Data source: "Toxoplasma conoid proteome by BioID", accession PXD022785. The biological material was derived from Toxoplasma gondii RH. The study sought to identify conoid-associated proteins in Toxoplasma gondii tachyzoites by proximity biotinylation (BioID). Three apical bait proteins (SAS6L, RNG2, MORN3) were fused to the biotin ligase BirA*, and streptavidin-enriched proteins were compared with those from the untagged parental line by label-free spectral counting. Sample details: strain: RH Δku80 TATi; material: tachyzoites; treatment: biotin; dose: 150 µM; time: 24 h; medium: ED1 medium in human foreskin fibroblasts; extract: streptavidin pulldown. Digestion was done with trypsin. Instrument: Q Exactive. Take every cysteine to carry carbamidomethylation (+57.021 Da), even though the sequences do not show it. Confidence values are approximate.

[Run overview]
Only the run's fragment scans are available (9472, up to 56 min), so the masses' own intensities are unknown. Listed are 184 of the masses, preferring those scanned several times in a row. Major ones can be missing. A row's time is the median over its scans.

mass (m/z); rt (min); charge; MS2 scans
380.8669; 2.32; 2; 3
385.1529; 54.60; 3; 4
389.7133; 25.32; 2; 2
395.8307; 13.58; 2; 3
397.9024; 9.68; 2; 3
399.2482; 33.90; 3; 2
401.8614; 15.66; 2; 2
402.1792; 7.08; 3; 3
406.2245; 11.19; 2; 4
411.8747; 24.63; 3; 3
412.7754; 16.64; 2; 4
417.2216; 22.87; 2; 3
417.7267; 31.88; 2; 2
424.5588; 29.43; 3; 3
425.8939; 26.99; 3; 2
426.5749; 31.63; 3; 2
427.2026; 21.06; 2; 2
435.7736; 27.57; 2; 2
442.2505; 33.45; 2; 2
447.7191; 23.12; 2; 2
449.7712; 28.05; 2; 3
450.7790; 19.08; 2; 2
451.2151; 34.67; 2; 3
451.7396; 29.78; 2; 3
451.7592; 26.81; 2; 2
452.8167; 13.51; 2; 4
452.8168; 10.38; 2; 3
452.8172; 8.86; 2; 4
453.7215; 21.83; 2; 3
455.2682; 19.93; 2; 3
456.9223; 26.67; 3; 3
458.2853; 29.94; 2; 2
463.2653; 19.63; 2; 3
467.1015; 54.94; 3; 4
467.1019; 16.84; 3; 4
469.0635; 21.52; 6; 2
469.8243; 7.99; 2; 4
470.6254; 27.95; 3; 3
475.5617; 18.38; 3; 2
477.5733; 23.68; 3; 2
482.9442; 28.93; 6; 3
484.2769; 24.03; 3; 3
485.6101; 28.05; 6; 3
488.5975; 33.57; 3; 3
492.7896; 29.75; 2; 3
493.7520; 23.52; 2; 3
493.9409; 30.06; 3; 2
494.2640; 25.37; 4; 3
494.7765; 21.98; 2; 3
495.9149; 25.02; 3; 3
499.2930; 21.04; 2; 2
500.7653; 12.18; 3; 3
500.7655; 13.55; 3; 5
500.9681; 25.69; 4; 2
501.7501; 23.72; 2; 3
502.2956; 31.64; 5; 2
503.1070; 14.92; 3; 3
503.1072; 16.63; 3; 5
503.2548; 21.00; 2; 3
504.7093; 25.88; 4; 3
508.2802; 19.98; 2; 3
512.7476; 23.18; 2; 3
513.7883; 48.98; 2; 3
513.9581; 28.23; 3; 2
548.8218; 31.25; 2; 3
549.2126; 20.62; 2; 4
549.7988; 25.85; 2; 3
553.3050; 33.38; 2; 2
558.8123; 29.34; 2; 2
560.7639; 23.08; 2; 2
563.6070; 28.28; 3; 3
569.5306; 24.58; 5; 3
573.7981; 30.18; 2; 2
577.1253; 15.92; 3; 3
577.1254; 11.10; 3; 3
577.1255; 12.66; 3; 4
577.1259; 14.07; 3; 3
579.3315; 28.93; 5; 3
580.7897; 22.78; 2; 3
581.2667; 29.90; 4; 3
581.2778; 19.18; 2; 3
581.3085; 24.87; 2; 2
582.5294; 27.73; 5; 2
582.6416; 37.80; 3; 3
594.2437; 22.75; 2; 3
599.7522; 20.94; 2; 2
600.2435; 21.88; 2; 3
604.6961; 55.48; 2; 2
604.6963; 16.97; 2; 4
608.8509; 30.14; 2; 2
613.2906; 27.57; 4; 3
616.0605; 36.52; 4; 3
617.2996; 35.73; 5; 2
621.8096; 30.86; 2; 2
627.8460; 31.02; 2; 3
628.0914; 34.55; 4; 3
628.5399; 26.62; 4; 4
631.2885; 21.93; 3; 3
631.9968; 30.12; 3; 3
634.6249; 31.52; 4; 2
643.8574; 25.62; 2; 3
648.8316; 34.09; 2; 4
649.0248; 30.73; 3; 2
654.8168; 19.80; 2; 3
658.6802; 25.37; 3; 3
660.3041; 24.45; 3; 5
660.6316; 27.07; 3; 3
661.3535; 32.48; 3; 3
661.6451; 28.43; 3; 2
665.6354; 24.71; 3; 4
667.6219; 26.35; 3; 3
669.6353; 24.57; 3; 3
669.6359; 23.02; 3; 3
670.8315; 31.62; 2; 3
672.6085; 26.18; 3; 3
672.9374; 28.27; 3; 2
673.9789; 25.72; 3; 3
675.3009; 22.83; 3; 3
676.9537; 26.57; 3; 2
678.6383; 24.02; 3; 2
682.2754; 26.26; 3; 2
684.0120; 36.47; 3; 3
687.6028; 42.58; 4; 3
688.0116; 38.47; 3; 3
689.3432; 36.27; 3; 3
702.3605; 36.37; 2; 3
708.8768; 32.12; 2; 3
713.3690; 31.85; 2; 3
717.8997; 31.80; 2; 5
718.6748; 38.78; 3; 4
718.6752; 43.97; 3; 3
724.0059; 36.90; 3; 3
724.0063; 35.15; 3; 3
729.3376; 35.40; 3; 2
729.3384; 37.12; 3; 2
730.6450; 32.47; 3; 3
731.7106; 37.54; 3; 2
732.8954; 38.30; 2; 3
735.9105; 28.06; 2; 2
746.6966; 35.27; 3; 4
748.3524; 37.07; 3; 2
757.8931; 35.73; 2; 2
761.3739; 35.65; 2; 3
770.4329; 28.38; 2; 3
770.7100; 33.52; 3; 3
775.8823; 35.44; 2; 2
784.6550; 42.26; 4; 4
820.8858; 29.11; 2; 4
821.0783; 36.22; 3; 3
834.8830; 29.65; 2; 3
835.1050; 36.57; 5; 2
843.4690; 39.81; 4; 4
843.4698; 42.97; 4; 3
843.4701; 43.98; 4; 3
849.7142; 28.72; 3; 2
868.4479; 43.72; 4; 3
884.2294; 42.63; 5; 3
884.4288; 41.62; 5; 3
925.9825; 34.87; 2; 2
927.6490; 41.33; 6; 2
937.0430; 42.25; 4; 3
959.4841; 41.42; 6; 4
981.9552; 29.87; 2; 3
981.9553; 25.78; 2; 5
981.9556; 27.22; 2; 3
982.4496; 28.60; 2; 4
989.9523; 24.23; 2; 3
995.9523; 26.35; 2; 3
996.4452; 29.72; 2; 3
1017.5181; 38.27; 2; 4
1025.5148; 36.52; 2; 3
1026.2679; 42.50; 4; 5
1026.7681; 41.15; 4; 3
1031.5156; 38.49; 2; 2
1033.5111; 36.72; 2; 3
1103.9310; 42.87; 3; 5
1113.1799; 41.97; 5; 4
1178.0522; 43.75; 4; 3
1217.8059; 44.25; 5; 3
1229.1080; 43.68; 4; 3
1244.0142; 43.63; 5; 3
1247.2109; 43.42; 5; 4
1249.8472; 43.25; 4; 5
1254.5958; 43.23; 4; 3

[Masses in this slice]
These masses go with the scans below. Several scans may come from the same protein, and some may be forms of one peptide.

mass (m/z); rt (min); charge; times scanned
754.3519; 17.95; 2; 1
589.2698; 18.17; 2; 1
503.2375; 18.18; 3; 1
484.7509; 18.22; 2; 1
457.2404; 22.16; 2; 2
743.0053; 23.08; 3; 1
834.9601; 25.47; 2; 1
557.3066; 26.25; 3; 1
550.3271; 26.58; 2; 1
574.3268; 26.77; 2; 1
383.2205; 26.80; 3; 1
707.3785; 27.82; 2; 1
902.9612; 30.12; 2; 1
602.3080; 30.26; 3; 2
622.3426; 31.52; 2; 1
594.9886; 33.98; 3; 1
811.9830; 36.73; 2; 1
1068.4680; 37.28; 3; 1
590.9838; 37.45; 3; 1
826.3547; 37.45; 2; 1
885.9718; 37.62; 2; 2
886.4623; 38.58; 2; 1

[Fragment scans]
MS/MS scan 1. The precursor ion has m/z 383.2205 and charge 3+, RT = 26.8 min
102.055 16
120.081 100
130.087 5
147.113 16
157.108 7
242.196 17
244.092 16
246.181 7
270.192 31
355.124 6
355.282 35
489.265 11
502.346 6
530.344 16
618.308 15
Annotated peaks: 147.113 -> y1 | 246.181 -> y2 | 489.265 -> y4 | 618.308 -> y5 | 270.192 -> b2 | 530.344 -> b4 | 130.087 -> y1-NH3 | 242.196 -> a2 | 355.282 -> a3 | 502.346 -> a4 | 244.092 -> EN internal | 102.055 -> immonium E | 120.081 -> immonium F
Peptide call: RLIFENEVK
Est. probability: 99%
Protein: Acetyl-CoA carboxylase ACC1 (TGRH88_000360, A0A7J6KFZ0)

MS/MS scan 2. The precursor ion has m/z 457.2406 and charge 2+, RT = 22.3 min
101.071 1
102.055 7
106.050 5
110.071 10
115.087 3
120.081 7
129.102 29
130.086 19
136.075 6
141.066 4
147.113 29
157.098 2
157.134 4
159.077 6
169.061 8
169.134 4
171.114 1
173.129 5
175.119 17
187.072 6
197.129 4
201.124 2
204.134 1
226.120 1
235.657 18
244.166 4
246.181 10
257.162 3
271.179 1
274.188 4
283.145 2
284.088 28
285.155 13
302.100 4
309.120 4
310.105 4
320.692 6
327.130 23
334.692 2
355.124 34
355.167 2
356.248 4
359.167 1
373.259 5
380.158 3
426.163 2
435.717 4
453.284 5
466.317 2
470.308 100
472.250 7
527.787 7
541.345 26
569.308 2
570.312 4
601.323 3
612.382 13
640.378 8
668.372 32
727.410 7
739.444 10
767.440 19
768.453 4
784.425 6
Annotated peaks: 175.119 -> y1 | 274.188 -> y2 | 373.259 -> y3 | 470.308 -> y4 | 235.657 -> y4++ | 541.345 -> y5 | 271.179 -> y5++ | 612.382 -> y6 | 727.410 -> y7 | 784.425 -> y8 | 187.072 -> b2 | 302.100 -> b3 | 257.162 -> y2-NH3 | 453.284 -> y4-NH3 | 169.061 -> b2-H2O | 284.088 -> b3-H2O | 355.124 -> b4-H2O | 426.163 -> b5-H2O | 102.055 -> a1 | 159.077 -> a2 | 169.134 -> PV-CO internal | 197.129 -> PV internal
Peptide call: EGDAAPVVR
Est. probability: 99%
Protein: Acetyl-CoA carboxylase ACC1 (TGRH88_000360, A0A7J6KFZ0)

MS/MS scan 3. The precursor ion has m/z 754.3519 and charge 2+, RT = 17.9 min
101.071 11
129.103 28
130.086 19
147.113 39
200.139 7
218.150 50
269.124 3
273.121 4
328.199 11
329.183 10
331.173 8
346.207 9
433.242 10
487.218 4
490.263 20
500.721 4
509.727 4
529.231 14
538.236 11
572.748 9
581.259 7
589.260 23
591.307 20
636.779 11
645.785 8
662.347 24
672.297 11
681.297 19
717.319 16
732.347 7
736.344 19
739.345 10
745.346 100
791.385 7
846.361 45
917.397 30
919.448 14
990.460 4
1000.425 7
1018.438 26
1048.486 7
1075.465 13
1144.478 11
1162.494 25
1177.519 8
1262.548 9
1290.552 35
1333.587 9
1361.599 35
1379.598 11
Annotated peaks: 147.113 -> y1 | 218.150 -> y2 | 346.207 -> y3 | 433.242 -> y4 | 490.263 -> y5 | 591.307 -> y6 | 662.347 -> y7 | 791.385 -> y8 | 919.448 -> y10 | 1048.486 -> y11 | 1177.519 -> y12 | 331.173 -> b3 | 589.260 -> b5 | 717.319 -> b7 | 846.361 -> b8 | 917.397 -> b9 | 1018.438 -> b10 | 509.727 -> b10++ | 1075.465 -> b11 | 538.236 -> b11++ | 1162.494 -> b12 | 1290.552 -> b13 | 645.785 -> b13++ | 1361.599 -> b14 | 681.297 -> b14++ | 129.103 -> y1-H2O | 130.086 -> y1-NH3 | 200.139 -> y2-H2O | 328.199 -> y3-H2O | 329.183 -> y3-NH3 | 1000.425 -> b10-H2O | 500.721 -> b10-H2O++ | 529.231 -> b11-H2O++ | 1144.478 -> b12-H2O | 572.748 -> b12-H2O++ | 636.779 -> b13-H2O++ | 672.297 -> b14-H2O++ | 745.346 -> precursor-H2O++ | 273.121 -> GSQ internal | 101.071 -> immonium Q
Peptide call: SSREEGAEATGSQAK
Est. probability: 99%
Protein: Acetyl-CoA carboxylase ACC1 (TGRH88_000360, A0A7J6KFZ0)

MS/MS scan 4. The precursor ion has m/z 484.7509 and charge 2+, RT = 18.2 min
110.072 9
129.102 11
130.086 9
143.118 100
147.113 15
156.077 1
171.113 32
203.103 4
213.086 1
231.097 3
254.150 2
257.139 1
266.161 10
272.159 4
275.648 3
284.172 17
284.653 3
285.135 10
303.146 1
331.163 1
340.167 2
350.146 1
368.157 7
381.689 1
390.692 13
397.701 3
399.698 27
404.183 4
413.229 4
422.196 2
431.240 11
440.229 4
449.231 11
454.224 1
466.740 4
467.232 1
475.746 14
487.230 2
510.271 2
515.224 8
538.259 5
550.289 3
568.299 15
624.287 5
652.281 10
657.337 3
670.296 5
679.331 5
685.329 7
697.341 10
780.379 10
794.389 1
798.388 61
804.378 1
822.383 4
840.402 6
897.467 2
Annotated peaks: 147.113 -> y1 | 284.172 -> y2 | 431.240 -> y3 | 568.299 -> y4 | 284.653 -> y4++ | 697.341 -> y5 | 798.388 -> y6 | 399.698 -> y6++ | 449.231 -> y7++ | 171.113 -> b2 | 272.159 -> b3 | 538.259 -> b5 | 685.329 -> b6 | 822.383 -> b7 | 129.102 -> y1-H2O | 130.086 -> y1-NH3 | 266.161 -> y2-H2O | 413.229 -> y3-H2O | 550.289 -> y4-H2O | 679.331 -> y5-H2O | 340.167 -> y5-H2O++ | 780.379 -> y6-H2O | 390.692 -> y6-H2O++ | 440.229 -> y7-H2O++ | 254.150 -> b3-H2O | 804.378 -> b7-H2O | 143.118 -> a2 | 510.271 -> a5 | 657.337 -> a6 | 794.389 -> a7 | 475.746 -> precursor-H2O++ | 203.103 -> TE-CO internal | 213.086 -> TE-H2O internal | 231.097 -> TE internal | 257.139 -> HF-CO internal | 285.135 -> HF internal | 350.146 -> TEH-H2O internal | 368.157 -> TEH internal | 422.196 -> HFH internal | 515.224 -> TEHF internal | 110.072 -> immonium H
Peptide call: AVTEHFHK
Est. probability: 99%
Protein: Acetyl-CoA carboxylase ACC1 (TGRH88_000360, A0A7J6KFZ0)

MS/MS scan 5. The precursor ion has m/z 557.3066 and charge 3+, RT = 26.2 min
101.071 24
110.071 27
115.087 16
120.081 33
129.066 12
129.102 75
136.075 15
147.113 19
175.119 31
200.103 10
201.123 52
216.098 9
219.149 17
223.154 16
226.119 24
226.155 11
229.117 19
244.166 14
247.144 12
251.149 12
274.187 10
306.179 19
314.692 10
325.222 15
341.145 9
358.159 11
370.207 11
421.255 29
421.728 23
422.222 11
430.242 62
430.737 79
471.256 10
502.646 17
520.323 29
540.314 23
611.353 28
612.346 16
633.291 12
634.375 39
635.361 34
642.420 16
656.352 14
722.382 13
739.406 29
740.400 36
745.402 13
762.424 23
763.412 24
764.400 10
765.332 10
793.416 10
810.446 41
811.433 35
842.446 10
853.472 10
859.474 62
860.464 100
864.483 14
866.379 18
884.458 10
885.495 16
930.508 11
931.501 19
Annotated peaks: 175.119 -> y1 | 274.187 -> y2 | 421.255 -> y3 | 520.323 -> y4 | 635.361 -> y5 | 763.412 -> y6 | 860.464 -> y7 | 430.737 -> y7++ | 931.501 -> y8 | 226.155 -> b2 | 325.222 -> b3 | 540.314 -> b5 | 611.353 -> b6 | 306.179 -> b6++ | 739.406 -> b7 | 370.207 -> b7++ | 810.446 -> b8 | 422.222 -> y7-NH3++ | 722.382 -> b7-NH3 | 793.416 -> b8-NH3 | 200.103 -> QA internal | 216.098 -> SQ internal | 219.149 -> VF-CO internal | 226.119 -> PQ internal | 247.144 -> VF internal | 341.145 -> PQN[+0.9840] internal | 101.071 -> immonium Q | 120.081 -> immonium F
Peptide call: KPVSQAQAPQN[+0.9840]VFVR
Est. probability: 65%
Alternatives: KPVSQAQAPQ[+0.9840]NVFVR (confidence 20%); KPVSQAQAPQNVFVR isolated at M+1 (confidence 5%); KPVSQAQ[+0.9840]APQNVFVR (confidence 5%)
Protein: Acetyl-CoA carboxylase ACC1 (TGRH88_000360, A0A7J6KFZ0)

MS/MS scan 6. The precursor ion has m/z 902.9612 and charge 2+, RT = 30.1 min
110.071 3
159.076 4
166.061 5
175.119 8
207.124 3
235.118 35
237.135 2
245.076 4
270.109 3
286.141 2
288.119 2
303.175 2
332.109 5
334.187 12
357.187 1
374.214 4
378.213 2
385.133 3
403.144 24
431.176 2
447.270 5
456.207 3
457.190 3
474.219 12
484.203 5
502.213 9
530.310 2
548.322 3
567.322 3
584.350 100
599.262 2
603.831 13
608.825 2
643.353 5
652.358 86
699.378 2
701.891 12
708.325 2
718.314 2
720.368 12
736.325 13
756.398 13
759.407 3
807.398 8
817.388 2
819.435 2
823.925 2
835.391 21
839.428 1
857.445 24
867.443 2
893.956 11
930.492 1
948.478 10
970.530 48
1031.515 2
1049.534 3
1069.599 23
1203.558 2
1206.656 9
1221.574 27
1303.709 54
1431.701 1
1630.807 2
Annotated peaks: 175.119 -> y1 | 303.175 -> y2 | 374.214 -> y3 | 584.350 -> y5 | 699.378 -> y6 | 756.398 -> y7 | 857.445 -> y8 | 970.530 -> y9 | 1069.599 -> y10 | 1206.656 -> y11 | 603.831 -> y11++ | 1303.709 -> y12 | 652.358 -> y12++ | 701.891 -> y13++ | 759.407 -> y14++ | 823.925 -> y15++ | 867.443 -> y16++ | 159.076 -> b2 | 288.119 -> b3 | 403.144 -> b4 | 502.213 -> b5 | 599.262 -> b6 | 736.325 -> b7 | 835.391 -> b8 | 948.478 -> b9 | 1049.534 -> b10 | 1221.574 -> b12 | 1431.701 -> b14 | 1630.807 -> b16 | 357.187 -> y3-NH3 | 567.322 -> y5-NH3 | 839.428 -> y8-H2O | 643.353 -> y12-H2O++ | 270.109 -> b3-H2O | 385.133 -> b4-H2O | 484.203 -> b5-H2O | 718.314 -> b7-H2O | 817.388 -> b8-H2O | 1031.515 -> b10-H2O | 1203.558 -> b12-H2O | 807.398 -> b16-NH3++ | 474.219 -> a5 | 708.325 -> a7 | 893.956 -> precursor-H2O++ | 207.124 -> PH-CO internal | 235.118 -> PH internal | 237.135 -> HV internal | 245.076 -> ED internal | 332.109 -> SED internal | 334.187 -> VPH internal | 431.176 -> SEDV internal | 447.270 -> PHVL internal | 110.071 -> immonium H
Peptide call: ASEDVPHVLTGDPIAQR
Est. probability: 99%
Protein: Acetyl-CoA carboxylase ACC1 (TGRH88_000360, A0A7J6KFZ0)

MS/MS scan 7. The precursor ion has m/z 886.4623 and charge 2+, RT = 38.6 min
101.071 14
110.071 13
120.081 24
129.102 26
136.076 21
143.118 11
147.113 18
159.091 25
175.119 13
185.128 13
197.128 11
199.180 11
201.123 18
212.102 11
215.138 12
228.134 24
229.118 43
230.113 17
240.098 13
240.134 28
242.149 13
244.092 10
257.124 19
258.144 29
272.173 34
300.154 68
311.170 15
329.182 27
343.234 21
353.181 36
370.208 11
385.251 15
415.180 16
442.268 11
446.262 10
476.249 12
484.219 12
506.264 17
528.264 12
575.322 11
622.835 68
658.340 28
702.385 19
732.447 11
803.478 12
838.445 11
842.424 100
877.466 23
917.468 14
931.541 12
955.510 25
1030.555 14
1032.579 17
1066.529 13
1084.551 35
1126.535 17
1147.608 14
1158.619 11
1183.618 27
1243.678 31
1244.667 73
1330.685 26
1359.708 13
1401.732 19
Annotated peaks: 175.119 -> y1 | 272.173 -> y2 | 385.251 -> y3 | 732.447 -> y6 | 803.478 -> y7 | 931.541 -> y8 | 1032.579 -> y9 | 1147.608 -> y10 | 1244.667 -> y11 | 622.835 -> y11++ | 1359.708 -> y12 | 229.118 -> b2 | 300.154 -> b3 | 528.264 -> b5 | 201.123 -> a2 | 877.466 -> precursor-H2O++ | 415.180 -> DALD internal | 476.249 -> QAYL internal | 101.071 -> immonium Q | 136.076 -> immonium Y
Peptide call: LDALDPN[+0.9840]TQAYLALPR
Est. probability: 99%
Protein: Acetyl-CoA carboxylase ACC1 (TGRH88_000360, A0A7J6KFZ0)

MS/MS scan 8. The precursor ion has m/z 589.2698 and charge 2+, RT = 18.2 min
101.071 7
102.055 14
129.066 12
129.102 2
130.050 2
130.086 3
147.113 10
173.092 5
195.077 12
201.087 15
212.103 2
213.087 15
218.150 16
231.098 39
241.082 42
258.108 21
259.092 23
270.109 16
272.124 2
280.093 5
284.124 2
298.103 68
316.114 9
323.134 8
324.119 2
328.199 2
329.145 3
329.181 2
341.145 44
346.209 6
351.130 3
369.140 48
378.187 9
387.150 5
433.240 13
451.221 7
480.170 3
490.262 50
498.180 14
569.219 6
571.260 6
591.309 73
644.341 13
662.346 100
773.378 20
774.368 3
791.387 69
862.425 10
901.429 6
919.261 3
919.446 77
Relative to scan 3, the neutral mass is about 330.16 Da lighter. Shared peaks include scan 3's y2, y3, y4, y5, y6, y7, y8 and y10. Shifted by that mass: that scan's b5 to 259.092 (b2 here), b7 to 387.150 (b4 here).
Annotated peaks: 147.113 -> y1 | 218.150 -> y2 | 346.209 -> y3 | 433.240 -> y4 | 490.262 -> y5 | 591.309 -> y6 | 662.346 -> y7 | 791.387 -> y8 | 862.425 -> y9 | 919.446 -> y10 | 259.092 -> b2 | 316.114 -> b3 | 387.150 -> b4 | 129.102 -> y1-H2O | 130.086 -> y1-NH3 | 328.199 -> y3-H2O | 329.181 -> y3-NH3 | 644.341 -> y7-H2O | 773.378 -> y8-H2O | 774.368 -> y8-NH3 | 901.429 -> y10-H2O | 451.221 -> y10-H2O++ | 241.082 -> b2-H2O | 298.103 -> b3-H2O | 369.140 -> b4-H2O | 498.180 -> b5-H2O | 569.219 -> b6-H2O | 102.055 -> a1 | 231.098 -> a2 | 129.066 -> GA internal | 173.092 -> AT internal | 201.087 -> AE internal | 258.108 -> EGA internal | 272.124 -> AEA internal | 329.145 -> GAEA internal | 101.071 -> immonium Q
Peptide call: EEGAEATGSQAK
Est. probability: 99%
Protein: Acetyl-CoA carboxylase ACC1 (TGRH88_000360, A0A7J6KFZ0)

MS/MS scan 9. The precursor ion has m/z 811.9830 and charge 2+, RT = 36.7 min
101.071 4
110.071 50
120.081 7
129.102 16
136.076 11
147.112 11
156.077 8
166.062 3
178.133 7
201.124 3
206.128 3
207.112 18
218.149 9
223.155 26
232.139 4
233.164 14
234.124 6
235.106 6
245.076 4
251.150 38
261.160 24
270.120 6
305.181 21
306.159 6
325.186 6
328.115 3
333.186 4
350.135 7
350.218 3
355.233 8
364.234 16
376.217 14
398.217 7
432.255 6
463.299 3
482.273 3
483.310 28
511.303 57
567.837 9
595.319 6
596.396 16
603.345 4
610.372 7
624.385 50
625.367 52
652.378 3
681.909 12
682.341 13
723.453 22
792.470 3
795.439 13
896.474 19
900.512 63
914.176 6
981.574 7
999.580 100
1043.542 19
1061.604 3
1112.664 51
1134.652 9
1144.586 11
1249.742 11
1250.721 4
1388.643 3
Annotated peaks: 147.112 -> y1 | 218.149 -> y2 | 305.181 -> y3 | 376.217 -> y4 | 603.345 -> y6 | 900.512 -> y9 | 999.580 -> y10 | 1112.664 -> y11 | 625.367 -> y12++ | 681.909 -> y13++ | 261.160 -> b2 | 511.303 -> b4 | 624.385 -> b5 | 723.453 -> b6 | 567.837 -> b10++ | 129.102 -> y1-H2O | 201.124 -> y2-NH3 | 981.574 -> y10-H2O | 792.470 -> b7-H2O | 233.164 -> a2 | 483.310 -> a4 | 223.155 -> LH-CO internal | 251.150 -> LH internal | 325.186 -> PLN internal | 350.218 -> HIV internal | 364.234 -> LHI internal | 398.217 -> FLH internal | 463.299 -> LHIV internal | 110.071 -> immonium H | 120.081 -> immonium F
Peptide call: LFLHIVSPLNLASAK
Est. probability: 99%
Protein: Acetyl-CoA carboxylase ACC1 (TGRH88_000360, A0A7J6KFZ0)
Probably mixed in: AYDETFTLSYVTGR (2+, m/z 811.89): 232.139 -> y2 | 235.106 -> b2 | 333.186 -> y3 | 350.135 -> b3 | 432.255 -> y4 | 595.319 -> y5 | 795.439 -> y7 | 1043.542 -> y9

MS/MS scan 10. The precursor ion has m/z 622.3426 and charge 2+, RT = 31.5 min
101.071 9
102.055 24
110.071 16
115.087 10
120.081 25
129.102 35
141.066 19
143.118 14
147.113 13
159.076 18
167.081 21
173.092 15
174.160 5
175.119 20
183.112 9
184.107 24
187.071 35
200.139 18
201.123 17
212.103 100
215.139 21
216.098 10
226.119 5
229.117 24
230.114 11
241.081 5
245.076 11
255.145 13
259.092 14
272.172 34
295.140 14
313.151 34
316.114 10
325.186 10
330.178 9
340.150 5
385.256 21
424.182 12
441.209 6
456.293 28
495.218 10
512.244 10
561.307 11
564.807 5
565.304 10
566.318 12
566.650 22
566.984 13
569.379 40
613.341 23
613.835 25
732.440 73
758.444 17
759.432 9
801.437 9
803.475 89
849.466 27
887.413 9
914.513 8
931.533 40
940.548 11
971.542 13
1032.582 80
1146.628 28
Compared with scan 7, this peptide measures about 528.24 Da lighter. The peaks in common include that scan's y1, y2, y3, y6, y7, y8 and y9.
Annotated peaks: 175.119 -> y1 | 272.172 -> y2 | 385.256 -> y3 | 456.293 -> y4 | 569.379 -> y5 | 732.440 -> y6 | 803.475 -> y7 | 931.533 -> y8 | 1032.582 -> y9 | 1146.628 -> y10 | 212.103 -> b2 | 313.151 -> b3 | 441.209 -> b4 | 512.244 -> b5 | 255.145 -> y2-NH3 | 914.513 -> y8-NH3 | 564.807 -> y10-H2O++ | 565.304 -> y10-NH3++ | 295.140 -> b3-H2O | 424.182 -> b4-NH3 | 495.218 -> b5-NH3 | 184.107 -> a2 | 613.341 -> precursor-H2O++ | 613.835 -> precursor-NH3++ | 216.098 -> NT internal | 230.114 -> TQ internal | 101.071 -> immonium Q
Peptide call: PNTQAYLALPR
Est. probability: 99%
Protein: Acetyl-CoA carboxylase ACC1 (TGRH88_000360, A0A7J6KFZ0)

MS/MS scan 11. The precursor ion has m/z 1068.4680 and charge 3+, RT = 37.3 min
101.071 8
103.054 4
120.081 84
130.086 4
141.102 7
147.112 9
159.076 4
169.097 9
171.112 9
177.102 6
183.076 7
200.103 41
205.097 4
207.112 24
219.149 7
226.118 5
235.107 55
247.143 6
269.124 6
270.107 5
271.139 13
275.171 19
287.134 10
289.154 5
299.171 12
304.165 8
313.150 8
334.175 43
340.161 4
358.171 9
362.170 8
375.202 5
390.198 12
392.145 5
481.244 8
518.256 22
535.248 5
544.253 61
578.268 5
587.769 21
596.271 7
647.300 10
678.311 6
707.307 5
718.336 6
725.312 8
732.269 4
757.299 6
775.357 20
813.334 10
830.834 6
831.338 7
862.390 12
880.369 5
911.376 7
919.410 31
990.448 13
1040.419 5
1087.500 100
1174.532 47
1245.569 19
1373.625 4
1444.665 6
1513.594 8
Annotated peaks: 147.112 -> y1 | 275.171 -> y3 | 390.198 -> y4 | 518.256 -> y6 | 647.300 -> y7 | 718.336 -> y8 | 775.357 -> y9 | 862.390 -> y10 | 919.410 -> y11 | 990.448 -> y12 | 1087.500 -> y13 | 544.253 -> y13++ | 1174.532 -> y14 | 587.769 -> y14++ | 1245.569 -> y15 | 1373.625 -> y16 | 1444.665 -> y17 | 235.107 -> b2 | 334.175 -> b3 | 481.244 -> b4 | 596.271 -> b5 | 725.312 -> b6 | 911.376 -> b8 | 1040.419 -> b9 | 1513.594 -> b14 | 130.086 -> y1-NH3 | 535.248 -> y13-H2O++ | 678.311 -> y16-H2O++ | 707.307 -> b6-H2O | 207.112 -> a2 | 141.102 -> PA-CO internal | 159.076 -> AS internal | 169.097 -> PA internal | 171.112 -> VA internal | 177.102 -> GF-CO internal | 200.103 -> AQ internal | 205.097 -> GF internal | 219.149 -> FV-CO internal | 226.118 -> PAG internal | 247.143 -> FV internal | 269.124 -> QAS-H2O internal | 271.139 -> AQA internal | 287.134 -> QAS internal | 299.171 -> VAQ internal | 304.165 -> GFV internal | 313.150 -> SPAG internal | 358.171 -> AQAS internal | 362.170 -> VFD internal | 375.202 -> GFVA internal | 392.145 -> FDE internal | 101.071 -> immonium Q | 120.081 -> immonium F
Peptide call: SFVFDEGEETDAEGFVAQASPAGSGAEGADGAK
Est. probability: 99%
Protein: Acetyl-CoA carboxylase ACC1 (TGRH88_000360, A0A7J6KFZ0)

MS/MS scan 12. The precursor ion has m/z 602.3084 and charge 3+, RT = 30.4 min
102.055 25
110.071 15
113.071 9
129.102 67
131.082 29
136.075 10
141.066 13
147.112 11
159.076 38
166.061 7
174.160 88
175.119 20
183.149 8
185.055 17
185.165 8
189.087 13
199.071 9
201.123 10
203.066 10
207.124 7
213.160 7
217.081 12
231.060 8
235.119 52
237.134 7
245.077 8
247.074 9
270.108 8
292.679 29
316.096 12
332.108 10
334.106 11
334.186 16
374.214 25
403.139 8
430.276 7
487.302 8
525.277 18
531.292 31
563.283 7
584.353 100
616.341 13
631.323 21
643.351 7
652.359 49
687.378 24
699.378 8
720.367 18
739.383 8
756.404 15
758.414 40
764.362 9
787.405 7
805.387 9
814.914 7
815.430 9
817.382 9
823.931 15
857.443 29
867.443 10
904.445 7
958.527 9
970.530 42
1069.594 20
Same neutral mass as scan 6, at another charge and at about the same time. Recurring here: scan 6's y6, y7, y8, y9, y10, y12++, y15++ and y16++.
Annotated peaks: 175.119 -> y1 | 374.214 -> y3 | 487.302 -> y4 | 584.353 -> y5 | 292.679 -> y5++ | 699.378 -> y6 | 756.404 -> y7 | 857.443 -> y8 | 970.530 -> y9 | 1069.594 -> y10 | 652.359 -> y12++ | 823.931 -> y15++ | 867.443 -> y16++ | 159.076 -> b2 | 403.139 -> b4 | 739.383 -> y7-NH3 | 643.351 -> y12-H2O++ | 814.914 -> y15-H2O++ | 141.066 -> b2-H2O | 270.108 -> b3-H2O | 817.382 -> b8-H2O | 131.082 -> a2 | 185.165 -> VL-CO internal | 189.087 -> SE-CO internal | 199.071 -> SE-H2O internal | 207.124 -> PH-CO internal | 213.160 -> VL internal | 217.081 -> SE internal | 235.119 -> PH internal | 237.134 -> HV internal | 245.077 -> ED internal | 332.108 -> SED internal | 334.186 -> VPH internal | 102.055 -> immonium E | 110.071 -> immonium H
Peptide call: ASEDVPHVLTGDPIAQR
Est. probability: 99%
Protein: Acetyl-CoA carboxylase ACC1 (TGRH88_000360, A0A7J6KFZ0)
Probably mixed in: MDSIAAADAAIR (2+, m/z 602.80): 247.074 -> b2 | 334.106 -> b3 | 430.276 -> y4 | 616.341 -> y6 | 687.378 -> y7 | 758.414 -> y8 | 958.527 -> y10

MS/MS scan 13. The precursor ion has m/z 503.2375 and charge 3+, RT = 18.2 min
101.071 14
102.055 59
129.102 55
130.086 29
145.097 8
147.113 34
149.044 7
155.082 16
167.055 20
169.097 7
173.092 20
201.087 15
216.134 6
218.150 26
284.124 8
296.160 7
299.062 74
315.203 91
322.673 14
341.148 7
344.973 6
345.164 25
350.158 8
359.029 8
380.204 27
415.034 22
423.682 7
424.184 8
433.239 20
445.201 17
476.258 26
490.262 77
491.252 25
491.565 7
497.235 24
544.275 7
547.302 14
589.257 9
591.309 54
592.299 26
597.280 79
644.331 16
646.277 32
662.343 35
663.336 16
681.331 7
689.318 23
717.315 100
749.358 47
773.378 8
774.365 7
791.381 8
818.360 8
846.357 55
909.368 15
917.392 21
The same neutral mass as scan 3, in a different charge state and at about the same time. Recurring here: that scan's b9, y1, y2, y4, y5, y6, y7 and y8.
Annotated peaks: 147.113 -> y1 | 218.150 -> y2 | 433.239 -> y4 | 490.262 -> y5 | 591.309 -> y6 | 296.160 -> y6++ | 662.343 -> y7 | 791.381 -> y8 | 589.257 -> b5 | 646.277 -> b6 | 717.315 -> b7 | 846.357 -> b8 | 423.682 -> b8++ | 917.392 -> b9 | 129.102 -> y1-H2O | 130.086 -> y1-NH3 | 644.331 -> y7-H2O | 322.673 -> y7-H2O++ | 773.378 -> y8-H2O | 774.365 -> y8-NH3 | 350.158 -> b7-H2O++ | 689.318 -> a7 | 818.360 -> a8 | 497.235 -> precursor-H2O+++ | 145.097 -> AT-CO internal | 155.082 -> AT-H2O internal | 173.092 -> AT internal | 201.087 -> AE internal | 101.071 -> immonium Q | 102.055 -> immonium E
Peptide call: SSREEGAEATGSQAK
Est. probability: 99%
Protein: Acetyl-CoA carboxylase ACC1 (TGRH88_000360, A0A7J6KFZ0)
Probably mixed in: RGYVASDSKNDPAK (3+, m/z 503.26): 315.203 -> y3 | 476.258 -> b4 | 544.275 -> y5 | 749.358 -> b7

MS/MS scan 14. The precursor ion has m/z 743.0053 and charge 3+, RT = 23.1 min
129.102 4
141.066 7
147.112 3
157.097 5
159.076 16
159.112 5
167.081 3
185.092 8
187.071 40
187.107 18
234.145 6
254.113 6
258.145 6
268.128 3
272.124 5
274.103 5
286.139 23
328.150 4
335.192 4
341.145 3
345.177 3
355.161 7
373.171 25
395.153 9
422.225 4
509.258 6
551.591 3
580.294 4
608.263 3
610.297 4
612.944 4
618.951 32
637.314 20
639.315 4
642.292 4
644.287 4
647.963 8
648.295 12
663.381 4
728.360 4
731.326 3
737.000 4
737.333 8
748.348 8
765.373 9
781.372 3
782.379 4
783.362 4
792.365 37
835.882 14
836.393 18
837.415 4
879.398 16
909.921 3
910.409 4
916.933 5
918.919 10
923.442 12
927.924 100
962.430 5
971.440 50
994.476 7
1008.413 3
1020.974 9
Annotated peaks: none made
Peptide call: unknown

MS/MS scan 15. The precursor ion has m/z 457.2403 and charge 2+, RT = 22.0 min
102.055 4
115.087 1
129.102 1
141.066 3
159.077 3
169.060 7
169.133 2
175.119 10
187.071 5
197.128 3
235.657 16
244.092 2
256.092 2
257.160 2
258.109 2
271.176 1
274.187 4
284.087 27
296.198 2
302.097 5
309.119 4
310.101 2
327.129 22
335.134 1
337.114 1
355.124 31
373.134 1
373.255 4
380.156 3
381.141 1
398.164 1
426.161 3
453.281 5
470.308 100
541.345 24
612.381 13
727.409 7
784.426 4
Same precursor as scan 2 and at about the same time. Shared peaks include scan 2's y3, y4, y4++, y5, y5++, y6, y7 and y8.
Annotated peaks: 175.119 -> y1 | 274.187 -> y2 | 373.255 -> y3 | 470.308 -> y4 | 235.657 -> y4++ | 541.345 -> y5 | 271.176 -> y5++ | 612.381 -> y6 | 727.409 -> y7 | 784.426 -> y8 | 187.071 -> b2 | 302.097 -> b3 | 373.134 -> b4 | 257.160 -> y2-NH3 | 453.281 -> y4-NH3 | 169.060 -> b2-H2O | 284.087 -> b3-H2O | 355.124 -> b4-H2O | 426.161 -> b5-H2O | 102.055 -> a1 | 159.077 -> a2 | 169.133 -> PV-CO internal | 197.128 -> PV internal | 244.092 -> GDA internal | 258.109 -> DAA internal | 296.198 -> PVV internal
Peptide call: EGDAAPVVR
Est. probability: 99%
Protein: Acetyl-CoA carboxylase ACC1 (TGRH88_000360, A0A7J6KFZ0)

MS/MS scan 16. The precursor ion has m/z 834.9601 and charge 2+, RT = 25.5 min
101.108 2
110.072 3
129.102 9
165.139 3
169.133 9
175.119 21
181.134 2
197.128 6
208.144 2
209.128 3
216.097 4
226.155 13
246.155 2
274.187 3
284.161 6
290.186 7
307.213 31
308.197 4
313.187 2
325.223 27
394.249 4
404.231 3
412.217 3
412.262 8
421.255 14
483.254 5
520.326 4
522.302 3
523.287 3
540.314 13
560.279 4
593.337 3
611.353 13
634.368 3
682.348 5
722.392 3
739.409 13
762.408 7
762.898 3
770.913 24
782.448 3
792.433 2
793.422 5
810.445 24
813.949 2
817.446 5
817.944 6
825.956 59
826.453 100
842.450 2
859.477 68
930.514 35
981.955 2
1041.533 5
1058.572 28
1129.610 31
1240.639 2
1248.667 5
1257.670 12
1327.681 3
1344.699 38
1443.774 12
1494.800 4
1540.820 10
Annotated peaks: 175.119 -> y1 | 274.187 -> y2 | 421.255 -> y3 | 520.326 -> y4 | 634.368 -> y5 | 859.477 -> y7 | 930.514 -> y8 | 1058.572 -> y9 | 1129.610 -> y10 | 1257.670 -> y11 | 1344.699 -> y12 | 1443.774 -> y13 | 722.392 -> y13++ | 1540.820 -> y14 | 770.913 -> y14++ | 226.155 -> b2 | 325.223 -> b3 | 540.314 -> b5 | 611.353 -> b6 | 739.409 -> b7 | 810.445 -> b8 | 1248.667 -> b12 | 1494.800 -> b14 | 404.231 -> y3-NH3 | 842.450 -> y7-NH3 | 1240.639 -> y11-NH3 | 1327.681 -> y12-NH3 | 762.408 -> y14-NH3++ | 208.144 -> b2-H2O | 209.128 -> b2-NH3 | 307.213 -> b3-H2O | 308.197 -> b3-NH3 | 394.249 -> b4-H2O | 522.302 -> b5-H2O | 523.287 -> b5-NH3 | 593.337 -> b6-H2O | 792.433 -> b8-H2O | 793.422 -> b8-NH3 | 101.108 -> a1 | 782.448 -> a8 | 825.956 -> precursor-H2O++ | 826.453 -> precursor-NH3++ | 169.133 -> PV-CO internal | 197.128 -> PV internal | 216.097 -> SQ internal | 284.161 -> PVS internal | 412.217 -> PVSQ internal | 483.254 -> PVSQA internal
Peptide call: KPVSQAQAPQNVFVR
Est. probability: 99%
Protein: Acetyl-CoA carboxylase ACC1 (TGRH88_000360, A0A7J6KFZ0)

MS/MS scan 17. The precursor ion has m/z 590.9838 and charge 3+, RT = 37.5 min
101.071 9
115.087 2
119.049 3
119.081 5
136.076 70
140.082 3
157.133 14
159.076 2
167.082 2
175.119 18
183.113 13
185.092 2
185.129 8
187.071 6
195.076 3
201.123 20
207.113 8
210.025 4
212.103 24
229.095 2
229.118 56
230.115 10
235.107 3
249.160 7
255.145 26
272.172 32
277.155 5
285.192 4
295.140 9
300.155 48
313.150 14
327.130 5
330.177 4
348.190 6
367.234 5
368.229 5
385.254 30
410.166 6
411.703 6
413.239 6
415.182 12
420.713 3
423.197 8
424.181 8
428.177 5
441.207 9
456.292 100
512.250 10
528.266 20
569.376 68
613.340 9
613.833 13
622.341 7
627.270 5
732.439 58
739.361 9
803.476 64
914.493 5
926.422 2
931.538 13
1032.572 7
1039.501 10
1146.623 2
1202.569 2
Compared with scan 7, this peptide measures about 0.98 Da lighter. Shared peaks include scan 7's b3, b5, y1, y2, y3, y6, y7 and y8. Moved by the same mass, divided by the ion's charge: scan 7's y10 to 1146.623, y11++ to 622.341.
Annotated peaks: 175.119 -> y1 | 272.172 -> y2 | 385.254 -> y3 | 456.292 -> y4 | 569.376 -> y5 | 285.192 -> y5++ | 732.439 -> y6 | 803.476 -> y7 | 931.538 -> y8 | 1146.623 -> y10 | 622.341 -> y11++ | 229.118 -> b2 | 300.155 -> b3 | 413.239 -> b4 | 528.266 -> b5 | 739.361 -> b7 | 1039.501 -> b10 | 1202.569 -> b11 | 255.145 -> y2-NH3 | 368.229 -> y3-NH3 | 613.340 -> y11-H2O++ | 613.833 -> y11-NH3++ | 201.123 -> a2 | 157.133 -> AL-CO internal | 159.076 -> DA-CO internal | 185.129 -> AL internal | 187.071 -> DA internal | 207.113 -> AY-CO internal | 212.103 -> PN internal | 230.115 -> TQ internal | 235.107 -> AY internal | 249.160 -> YL-CO internal | 277.155 -> YL internal | 295.140 -> PNT-H2O internal | 313.150 -> PNT internal | 327.130 -> DPN internal | 348.190 -> AYL internal | 415.182 -> DALD internal | 428.177 -> DPNT internal | 441.207 -> PNTQ internal | 512.250 -> PNTQA internal | 101.071 -> immonium Q | 136.076 -> immonium Y
Peptide call: LDALDPNTQAYLALPR
Est. probability: 99%
Protein: Acetyl-CoA carboxylase ACC1 (TGRH88_000360, A0A7J6KFZ0)

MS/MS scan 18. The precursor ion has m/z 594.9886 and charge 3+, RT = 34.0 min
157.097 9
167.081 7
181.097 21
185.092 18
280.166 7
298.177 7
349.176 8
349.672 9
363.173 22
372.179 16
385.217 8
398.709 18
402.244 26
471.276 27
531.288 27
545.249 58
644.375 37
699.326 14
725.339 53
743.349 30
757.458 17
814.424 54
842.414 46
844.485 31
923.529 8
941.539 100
Annotated peaks: 402.244 -> y3 | 531.288 -> y4 | 644.375 -> y5 | 757.458 -> y6 | 844.485 -> y7 | 941.539 -> y8 | 471.276 -> y8++ | 385.217 -> b3 | 545.249 -> b4 | 743.349 -> b6 | 372.179 -> b6++ | 842.414 -> b7 | 923.529 -> y8-H2O | 725.339 -> b6-H2O | 363.173 -> b6-H2O++ | 814.424 -> a7 | 157.097 -> PS-CO internal | 167.081 -> PS-H2O internal | 185.092 -> PS internal | 280.166 -> PTV-H2O internal | 298.177 -> PTV internal
Peptide call: RDLCPTVPSLIELNR
Est. probability: 99%
Protein: Acetyl-CoA carboxylase ACC1 (TGRH88_000360, A0A7J6KFZ0)

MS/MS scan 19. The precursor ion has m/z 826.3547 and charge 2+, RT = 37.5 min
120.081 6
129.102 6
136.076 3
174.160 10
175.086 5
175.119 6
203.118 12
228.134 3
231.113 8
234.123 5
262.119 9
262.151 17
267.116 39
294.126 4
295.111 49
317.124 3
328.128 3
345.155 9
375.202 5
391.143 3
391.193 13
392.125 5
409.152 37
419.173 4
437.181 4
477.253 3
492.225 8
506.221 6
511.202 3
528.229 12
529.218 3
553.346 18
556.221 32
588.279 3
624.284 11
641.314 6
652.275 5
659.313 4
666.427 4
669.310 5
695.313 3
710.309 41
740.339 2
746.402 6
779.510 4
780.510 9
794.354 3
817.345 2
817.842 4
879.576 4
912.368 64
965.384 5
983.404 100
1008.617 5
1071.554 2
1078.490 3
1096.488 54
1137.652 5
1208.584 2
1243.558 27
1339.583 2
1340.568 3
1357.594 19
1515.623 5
Annotated peaks: 175.119 -> y1 | 262.151 -> y2 | 391.193 -> y3 | 506.221 -> y4 | 710.309 -> y6 | 912.368 -> y8 | 983.404 -> y9 | 1096.488 -> y10 | 1243.558 -> y11 | 1357.594 -> y12 | 295.111 -> b2 | 409.152 -> b3 | 556.221 -> b4 | 669.310 -> b5 | 740.339 -> b6 | 965.384 -> y9-H2O | 1339.583 -> y12-H2O | 1340.568 -> y12-NH3 | 231.113 -> b2-CH4SO | 345.155 -> b3-CH4SO | 391.143 -> b3-H2O | 392.125 -> b3-NH3 | 492.225 -> b4-CH4SO | 652.275 -> b5-NH3 | 267.116 -> a2 | 528.229 -> a4 | 641.314 -> a5 | 794.354 -> precursor-CH4SO++ | 817.345 -> precursor-H2O++ | 817.842 -> precursor-NH3++ | 234.123 -> FN-CO internal | 262.119 -> FN internal | 375.202 -> NFL internal | 120.081 -> immonium F
Peptide call: M[+15.9949]FNFLASDGFDESR
Est. probability: 99%
Protein: Acetyl-CoA carboxylase ACC1 (TGRH88_000360, A0A7J6KFZ0)

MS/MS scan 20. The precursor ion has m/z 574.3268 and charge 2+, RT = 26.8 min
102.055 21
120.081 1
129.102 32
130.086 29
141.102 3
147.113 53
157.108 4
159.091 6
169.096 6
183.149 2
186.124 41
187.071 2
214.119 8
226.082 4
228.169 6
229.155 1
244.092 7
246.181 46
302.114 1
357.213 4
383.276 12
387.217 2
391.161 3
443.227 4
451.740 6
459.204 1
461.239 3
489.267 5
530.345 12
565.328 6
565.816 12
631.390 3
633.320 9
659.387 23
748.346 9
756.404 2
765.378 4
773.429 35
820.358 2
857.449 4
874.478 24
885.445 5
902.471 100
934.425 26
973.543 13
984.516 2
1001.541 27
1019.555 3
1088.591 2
Same neutral mass as scan 1, in a different charge state and at about the same time. Shared peaks include scan 1's b4, y1, y2 and y4.
Annotated peaks: 147.113 -> y1 | 246.181 -> y2 | 489.267 -> y4 | 765.378 -> y6 | 383.276 -> b3 | 530.345 -> b4 | 659.387 -> b5 | 773.429 -> b6 | 387.217 -> b6++ | 902.471 -> b7 | 451.740 -> b7++ | 1001.541 -> b8 | 129.102 -> y1-H2O | 130.086 -> y1-NH3 | 228.169 -> y2-H2O | 229.155 -> y2-NH3 | 357.213 -> y3-H2O | 748.346 -> y6-NH3 | 973.543 -> y8-H2O | 756.404 -> b6-NH3 | 885.445 -> b7-NH3 | 443.227 -> b7-NH3++ | 984.516 -> b8-NH3 | 631.390 -> a5 | 874.478 -> a7 | 565.816 -> precursor-NH3++ | 226.082 -> EN-H2O internal | 244.092 -> EN internal | 391.161 -> FEN internal | 102.055 -> immonium E | 120.081 -> immonium F
Peptide call: RLIFENEVK
Est. probability: 99%
Protein: Acetyl-CoA carboxylase ACC1 (TGRH88_000360, A0A7J6KFZ0)

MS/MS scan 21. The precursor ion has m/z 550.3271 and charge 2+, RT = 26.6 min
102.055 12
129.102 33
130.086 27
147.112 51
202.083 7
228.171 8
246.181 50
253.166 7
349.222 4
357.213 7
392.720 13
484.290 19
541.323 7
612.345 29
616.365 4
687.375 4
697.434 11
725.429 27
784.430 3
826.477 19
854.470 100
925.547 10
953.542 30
Annotated peaks: 147.112 -> y1 | 246.181 -> y2 | 616.365 -> y5 | 484.290 -> b4 | 612.345 -> b5 | 725.429 -> b6 | 854.470 -> b7 | 953.542 -> b8 | 129.102 -> y1-H2O | 130.086 -> y1-NH3 | 228.171 -> y2-H2O | 357.213 -> y3-H2O | 253.166 -> b2-NH3 | 697.434 -> a6 | 826.477 -> a7 | 925.547 -> a8 | 541.323 -> precursor-H2O++ | 102.055 -> immonium E
Peptide call: LRVDQIEVK
Est. probability: 99%
Protein: Acetyl-CoA carboxylase ACC1 (TGRH88_000360, A0A7J6KFZ0)

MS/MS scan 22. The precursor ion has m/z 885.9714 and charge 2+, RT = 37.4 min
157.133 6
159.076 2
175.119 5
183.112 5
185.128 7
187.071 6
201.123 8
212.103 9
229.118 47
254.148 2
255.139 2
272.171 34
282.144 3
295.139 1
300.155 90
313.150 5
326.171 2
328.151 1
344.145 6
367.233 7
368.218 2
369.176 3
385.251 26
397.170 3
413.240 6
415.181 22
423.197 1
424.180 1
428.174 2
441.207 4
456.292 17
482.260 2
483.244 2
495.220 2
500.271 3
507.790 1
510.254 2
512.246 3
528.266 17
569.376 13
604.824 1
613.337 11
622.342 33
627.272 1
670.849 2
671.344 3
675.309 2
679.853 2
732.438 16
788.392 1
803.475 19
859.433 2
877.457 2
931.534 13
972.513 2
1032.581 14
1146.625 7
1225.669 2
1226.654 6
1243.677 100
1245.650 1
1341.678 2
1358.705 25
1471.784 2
The same neutral mass as scan 17, in a different charge state and at about the same time. The peaks in common include that scan's y3, y4, y5, y6, y7, y8, y10 and y11++.
Annotated peaks: 175.119 -> y1 | 272.171 -> y2 | 385.251 -> y3 | 456.292 -> y4 | 569.376 -> y5 | 732.438 -> y6 | 803.475 -> y7 | 931.534 -> y8 | 1032.581 -> y9 | 1146.625 -> y10 | 1243.677 -> y11 | 622.342 -> y11++ | 1358.705 -> y12 | 679.853 -> y12++ | 1471.784 -> y13 | 229.118 -> b2 | 300.155 -> b3 | 413.240 -> b4 | 528.266 -> b5 | 507.790 -> y9-H2O++ | 1225.669 -> y11-H2O | 1226.654 -> y11-NH3 | 613.337 -> y11-H2O++ | 1341.678 -> y12-NH3 | 670.849 -> y12-H2O++ | 671.344 -> y12-NH3++ | 282.144 -> b3-H2O | 510.254 -> b5-H2O | 201.123 -> a2 | 500.271 -> a5 | 877.457 -> precursor-NH3++ | 157.133 -> AL-CO internal | 159.076 -> DA-CO internal | 185.128 -> AL internal | 187.071 -> DA internal | 212.103 -> PN internal | 295.139 -> PNT-H2O internal | 313.150 -> PNT internal | 326.171 -> LDP internal | 415.181 -> DALD internal | 428.174 -> DPNT internal | 441.207 -> PNTQ internal | 512.246 -> PNTQA internal | 675.309 -> PNTQAY internal
Peptide call: LDALDPNTQAYLALPR
Est. probability: 99%
Protein: Acetyl-CoA carboxylase ACC1 (TGRH88_000360, A0A7J6KFZ0)

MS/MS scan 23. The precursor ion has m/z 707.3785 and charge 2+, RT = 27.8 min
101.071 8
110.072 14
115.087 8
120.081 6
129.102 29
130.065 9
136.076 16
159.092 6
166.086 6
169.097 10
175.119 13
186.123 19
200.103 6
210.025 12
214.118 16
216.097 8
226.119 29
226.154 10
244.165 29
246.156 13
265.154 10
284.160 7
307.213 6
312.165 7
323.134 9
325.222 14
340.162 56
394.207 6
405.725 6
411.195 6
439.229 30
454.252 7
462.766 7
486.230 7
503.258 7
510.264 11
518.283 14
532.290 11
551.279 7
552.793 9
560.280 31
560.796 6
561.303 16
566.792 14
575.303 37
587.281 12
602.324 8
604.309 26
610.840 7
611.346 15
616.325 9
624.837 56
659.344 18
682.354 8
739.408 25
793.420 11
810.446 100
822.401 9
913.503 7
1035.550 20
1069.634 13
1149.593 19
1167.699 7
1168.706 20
Compared with scan 16, the neutral mass is about 255.16 Da lighter. Shared peaks include that scan's b2, b3, b6, b7 and b8. Shifted by that mass: scan 16's y3 to 166.086 (y1 here), y7 to 604.309 (y5 here).
Annotated peaks: 166.086 -> y1 | 265.154 -> y2 | 604.309 -> y5 | 226.154 -> b2 | 325.222 -> b3 | 611.346 -> b6 | 739.408 -> b7 | 810.446 -> b8 | 405.725 -> b8++ | 454.252 -> b9++ | 1035.550 -> b10 | 518.283 -> b10++ | 1149.593 -> b11 | 575.303 -> b11++ | 624.837 -> b12++ | 587.281 -> y5-NH3 | 307.213 -> b3-H2O | 793.420 -> b8-NH3 | 566.792 -> b11-NH3++ | 616.325 -> b12-NH3++ | 169.097 -> AP internal | 186.123 -> NV-CO internal | 200.103 -> QA internal | 214.118 -> NV internal | 216.097 -> SQ internal | 226.119 -> PQ internal | 284.160 -> PVS internal | 340.162 -> PQN internal | 411.195 -> APQN internal | 439.229 -> PQNV internal | 101.071 -> immonium Q | 120.081 -> immonium F
Peptide call: KPVSQAQAPQNVF
Est. probability: 99%
Protein: Acetyl-CoA carboxylase ACC1 (TGRH88_000360, A0A7J6KFZ0)

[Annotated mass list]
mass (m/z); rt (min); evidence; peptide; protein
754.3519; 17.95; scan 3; SSREEGAEATGSQAK; Acetyl-CoA carboxylase ACC1 (A0A7J6KFZ0)
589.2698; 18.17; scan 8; EEGAEATGSQAK; Acetyl-CoA carboxylase ACC1 (A0A7J6KFZ0)
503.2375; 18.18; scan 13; SSREEGAEATGSQAK; Acetyl-CoA carboxylase ACC1 (A0A7J6KFZ0)
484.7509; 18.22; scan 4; AVTEHFHK; Acetyl-CoA carboxylase ACC1 (A0A7J6KFZ0)
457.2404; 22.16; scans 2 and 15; EGDAAPVVR; Acetyl-CoA carboxylase ACC1 (A0A7J6KFZ0)
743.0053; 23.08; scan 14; unassigned; -
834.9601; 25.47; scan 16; KPVSQAQAPQNVFVR; Acetyl-CoA carboxylase ACC1 (A0A7J6KFZ0)
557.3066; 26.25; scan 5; KPVSQAQAPQN[+0.9840]VFVR (modification uncertain); Acetyl-CoA carboxylase ACC1 (A0A7J6KFZ0)
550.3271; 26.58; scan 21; LRVDQIEVK; Acetyl-CoA carboxylase ACC1 (A0A7J6KFZ0)
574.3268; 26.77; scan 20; RLIFENEVK; Acetyl-CoA carboxylase ACC1 (A0A7J6KFZ0)
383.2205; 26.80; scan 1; RLIFENEVK; Acetyl-CoA carboxylase ACC1 (A0A7J6KFZ0)
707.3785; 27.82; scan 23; KPVSQAQAPQNVF; Acetyl-CoA carboxylase ACC1 (A0A7J6KFZ0)
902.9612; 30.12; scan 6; ASEDVPHVLTGDPIAQR; Acetyl-CoA carboxylase ACC1 (A0A7J6KFZ0)
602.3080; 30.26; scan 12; ASEDVPHVLTGDPIAQR; Acetyl-CoA carboxylase ACC1 (A0A7J6KFZ0)
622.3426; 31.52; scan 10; PNTQAYLALPR; Acetyl-CoA carboxylase ACC1 (A0A7J6KFZ0)
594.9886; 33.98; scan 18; RDLCPTVPSLIELNR; Acetyl-CoA carboxylase ACC1 (A0A7J6KFZ0)
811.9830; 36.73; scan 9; LFLHIVSPLNLASAK; Acetyl-CoA carboxylase ACC1 (A0A7J6KFZ0)
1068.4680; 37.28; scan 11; SFVFDEGEETDAEGFVAQASPAGSGAEGADGAK; Acetyl-CoA carboxylase ACC1 (A0A7J6KFZ0)
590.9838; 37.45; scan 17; LDALDPNTQAYLALPR; Acetyl-CoA carboxylase ACC1 (A0A7J6KFZ0)
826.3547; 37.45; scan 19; M[+15.9949]FNFLASDGFDESR; Acetyl-CoA carboxylase ACC1 (A0A7J6KFZ0)
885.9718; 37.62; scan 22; LDALDPNTQAYLALPR; Acetyl-CoA carboxylase ACC1 (A0A7J6KFZ0)
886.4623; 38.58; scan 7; LDALDPN[+0.9840]TQAYLALPR; Acetyl-CoA carboxylase ACC1 (A0A7J6KFZ0)

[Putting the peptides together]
- Scans 1, 2, 3, 4, 5, 6, 7, 8, 9, 10, 11, 12, 13, 15, 16, 17, 18, 19, 20, 21, 22 and 23: 15 peptides of Acetyl-CoA carboxylase ACC1 (TGRH88_000360, A0A7J6KFZ0). These scans cover residues 1459-1472, 1475-1489, 1499-1514, 1546-1569, 1603-1625, 1641-1649, 1665-1679, 1703-1752 and 1763-1771 of its 2600 residues.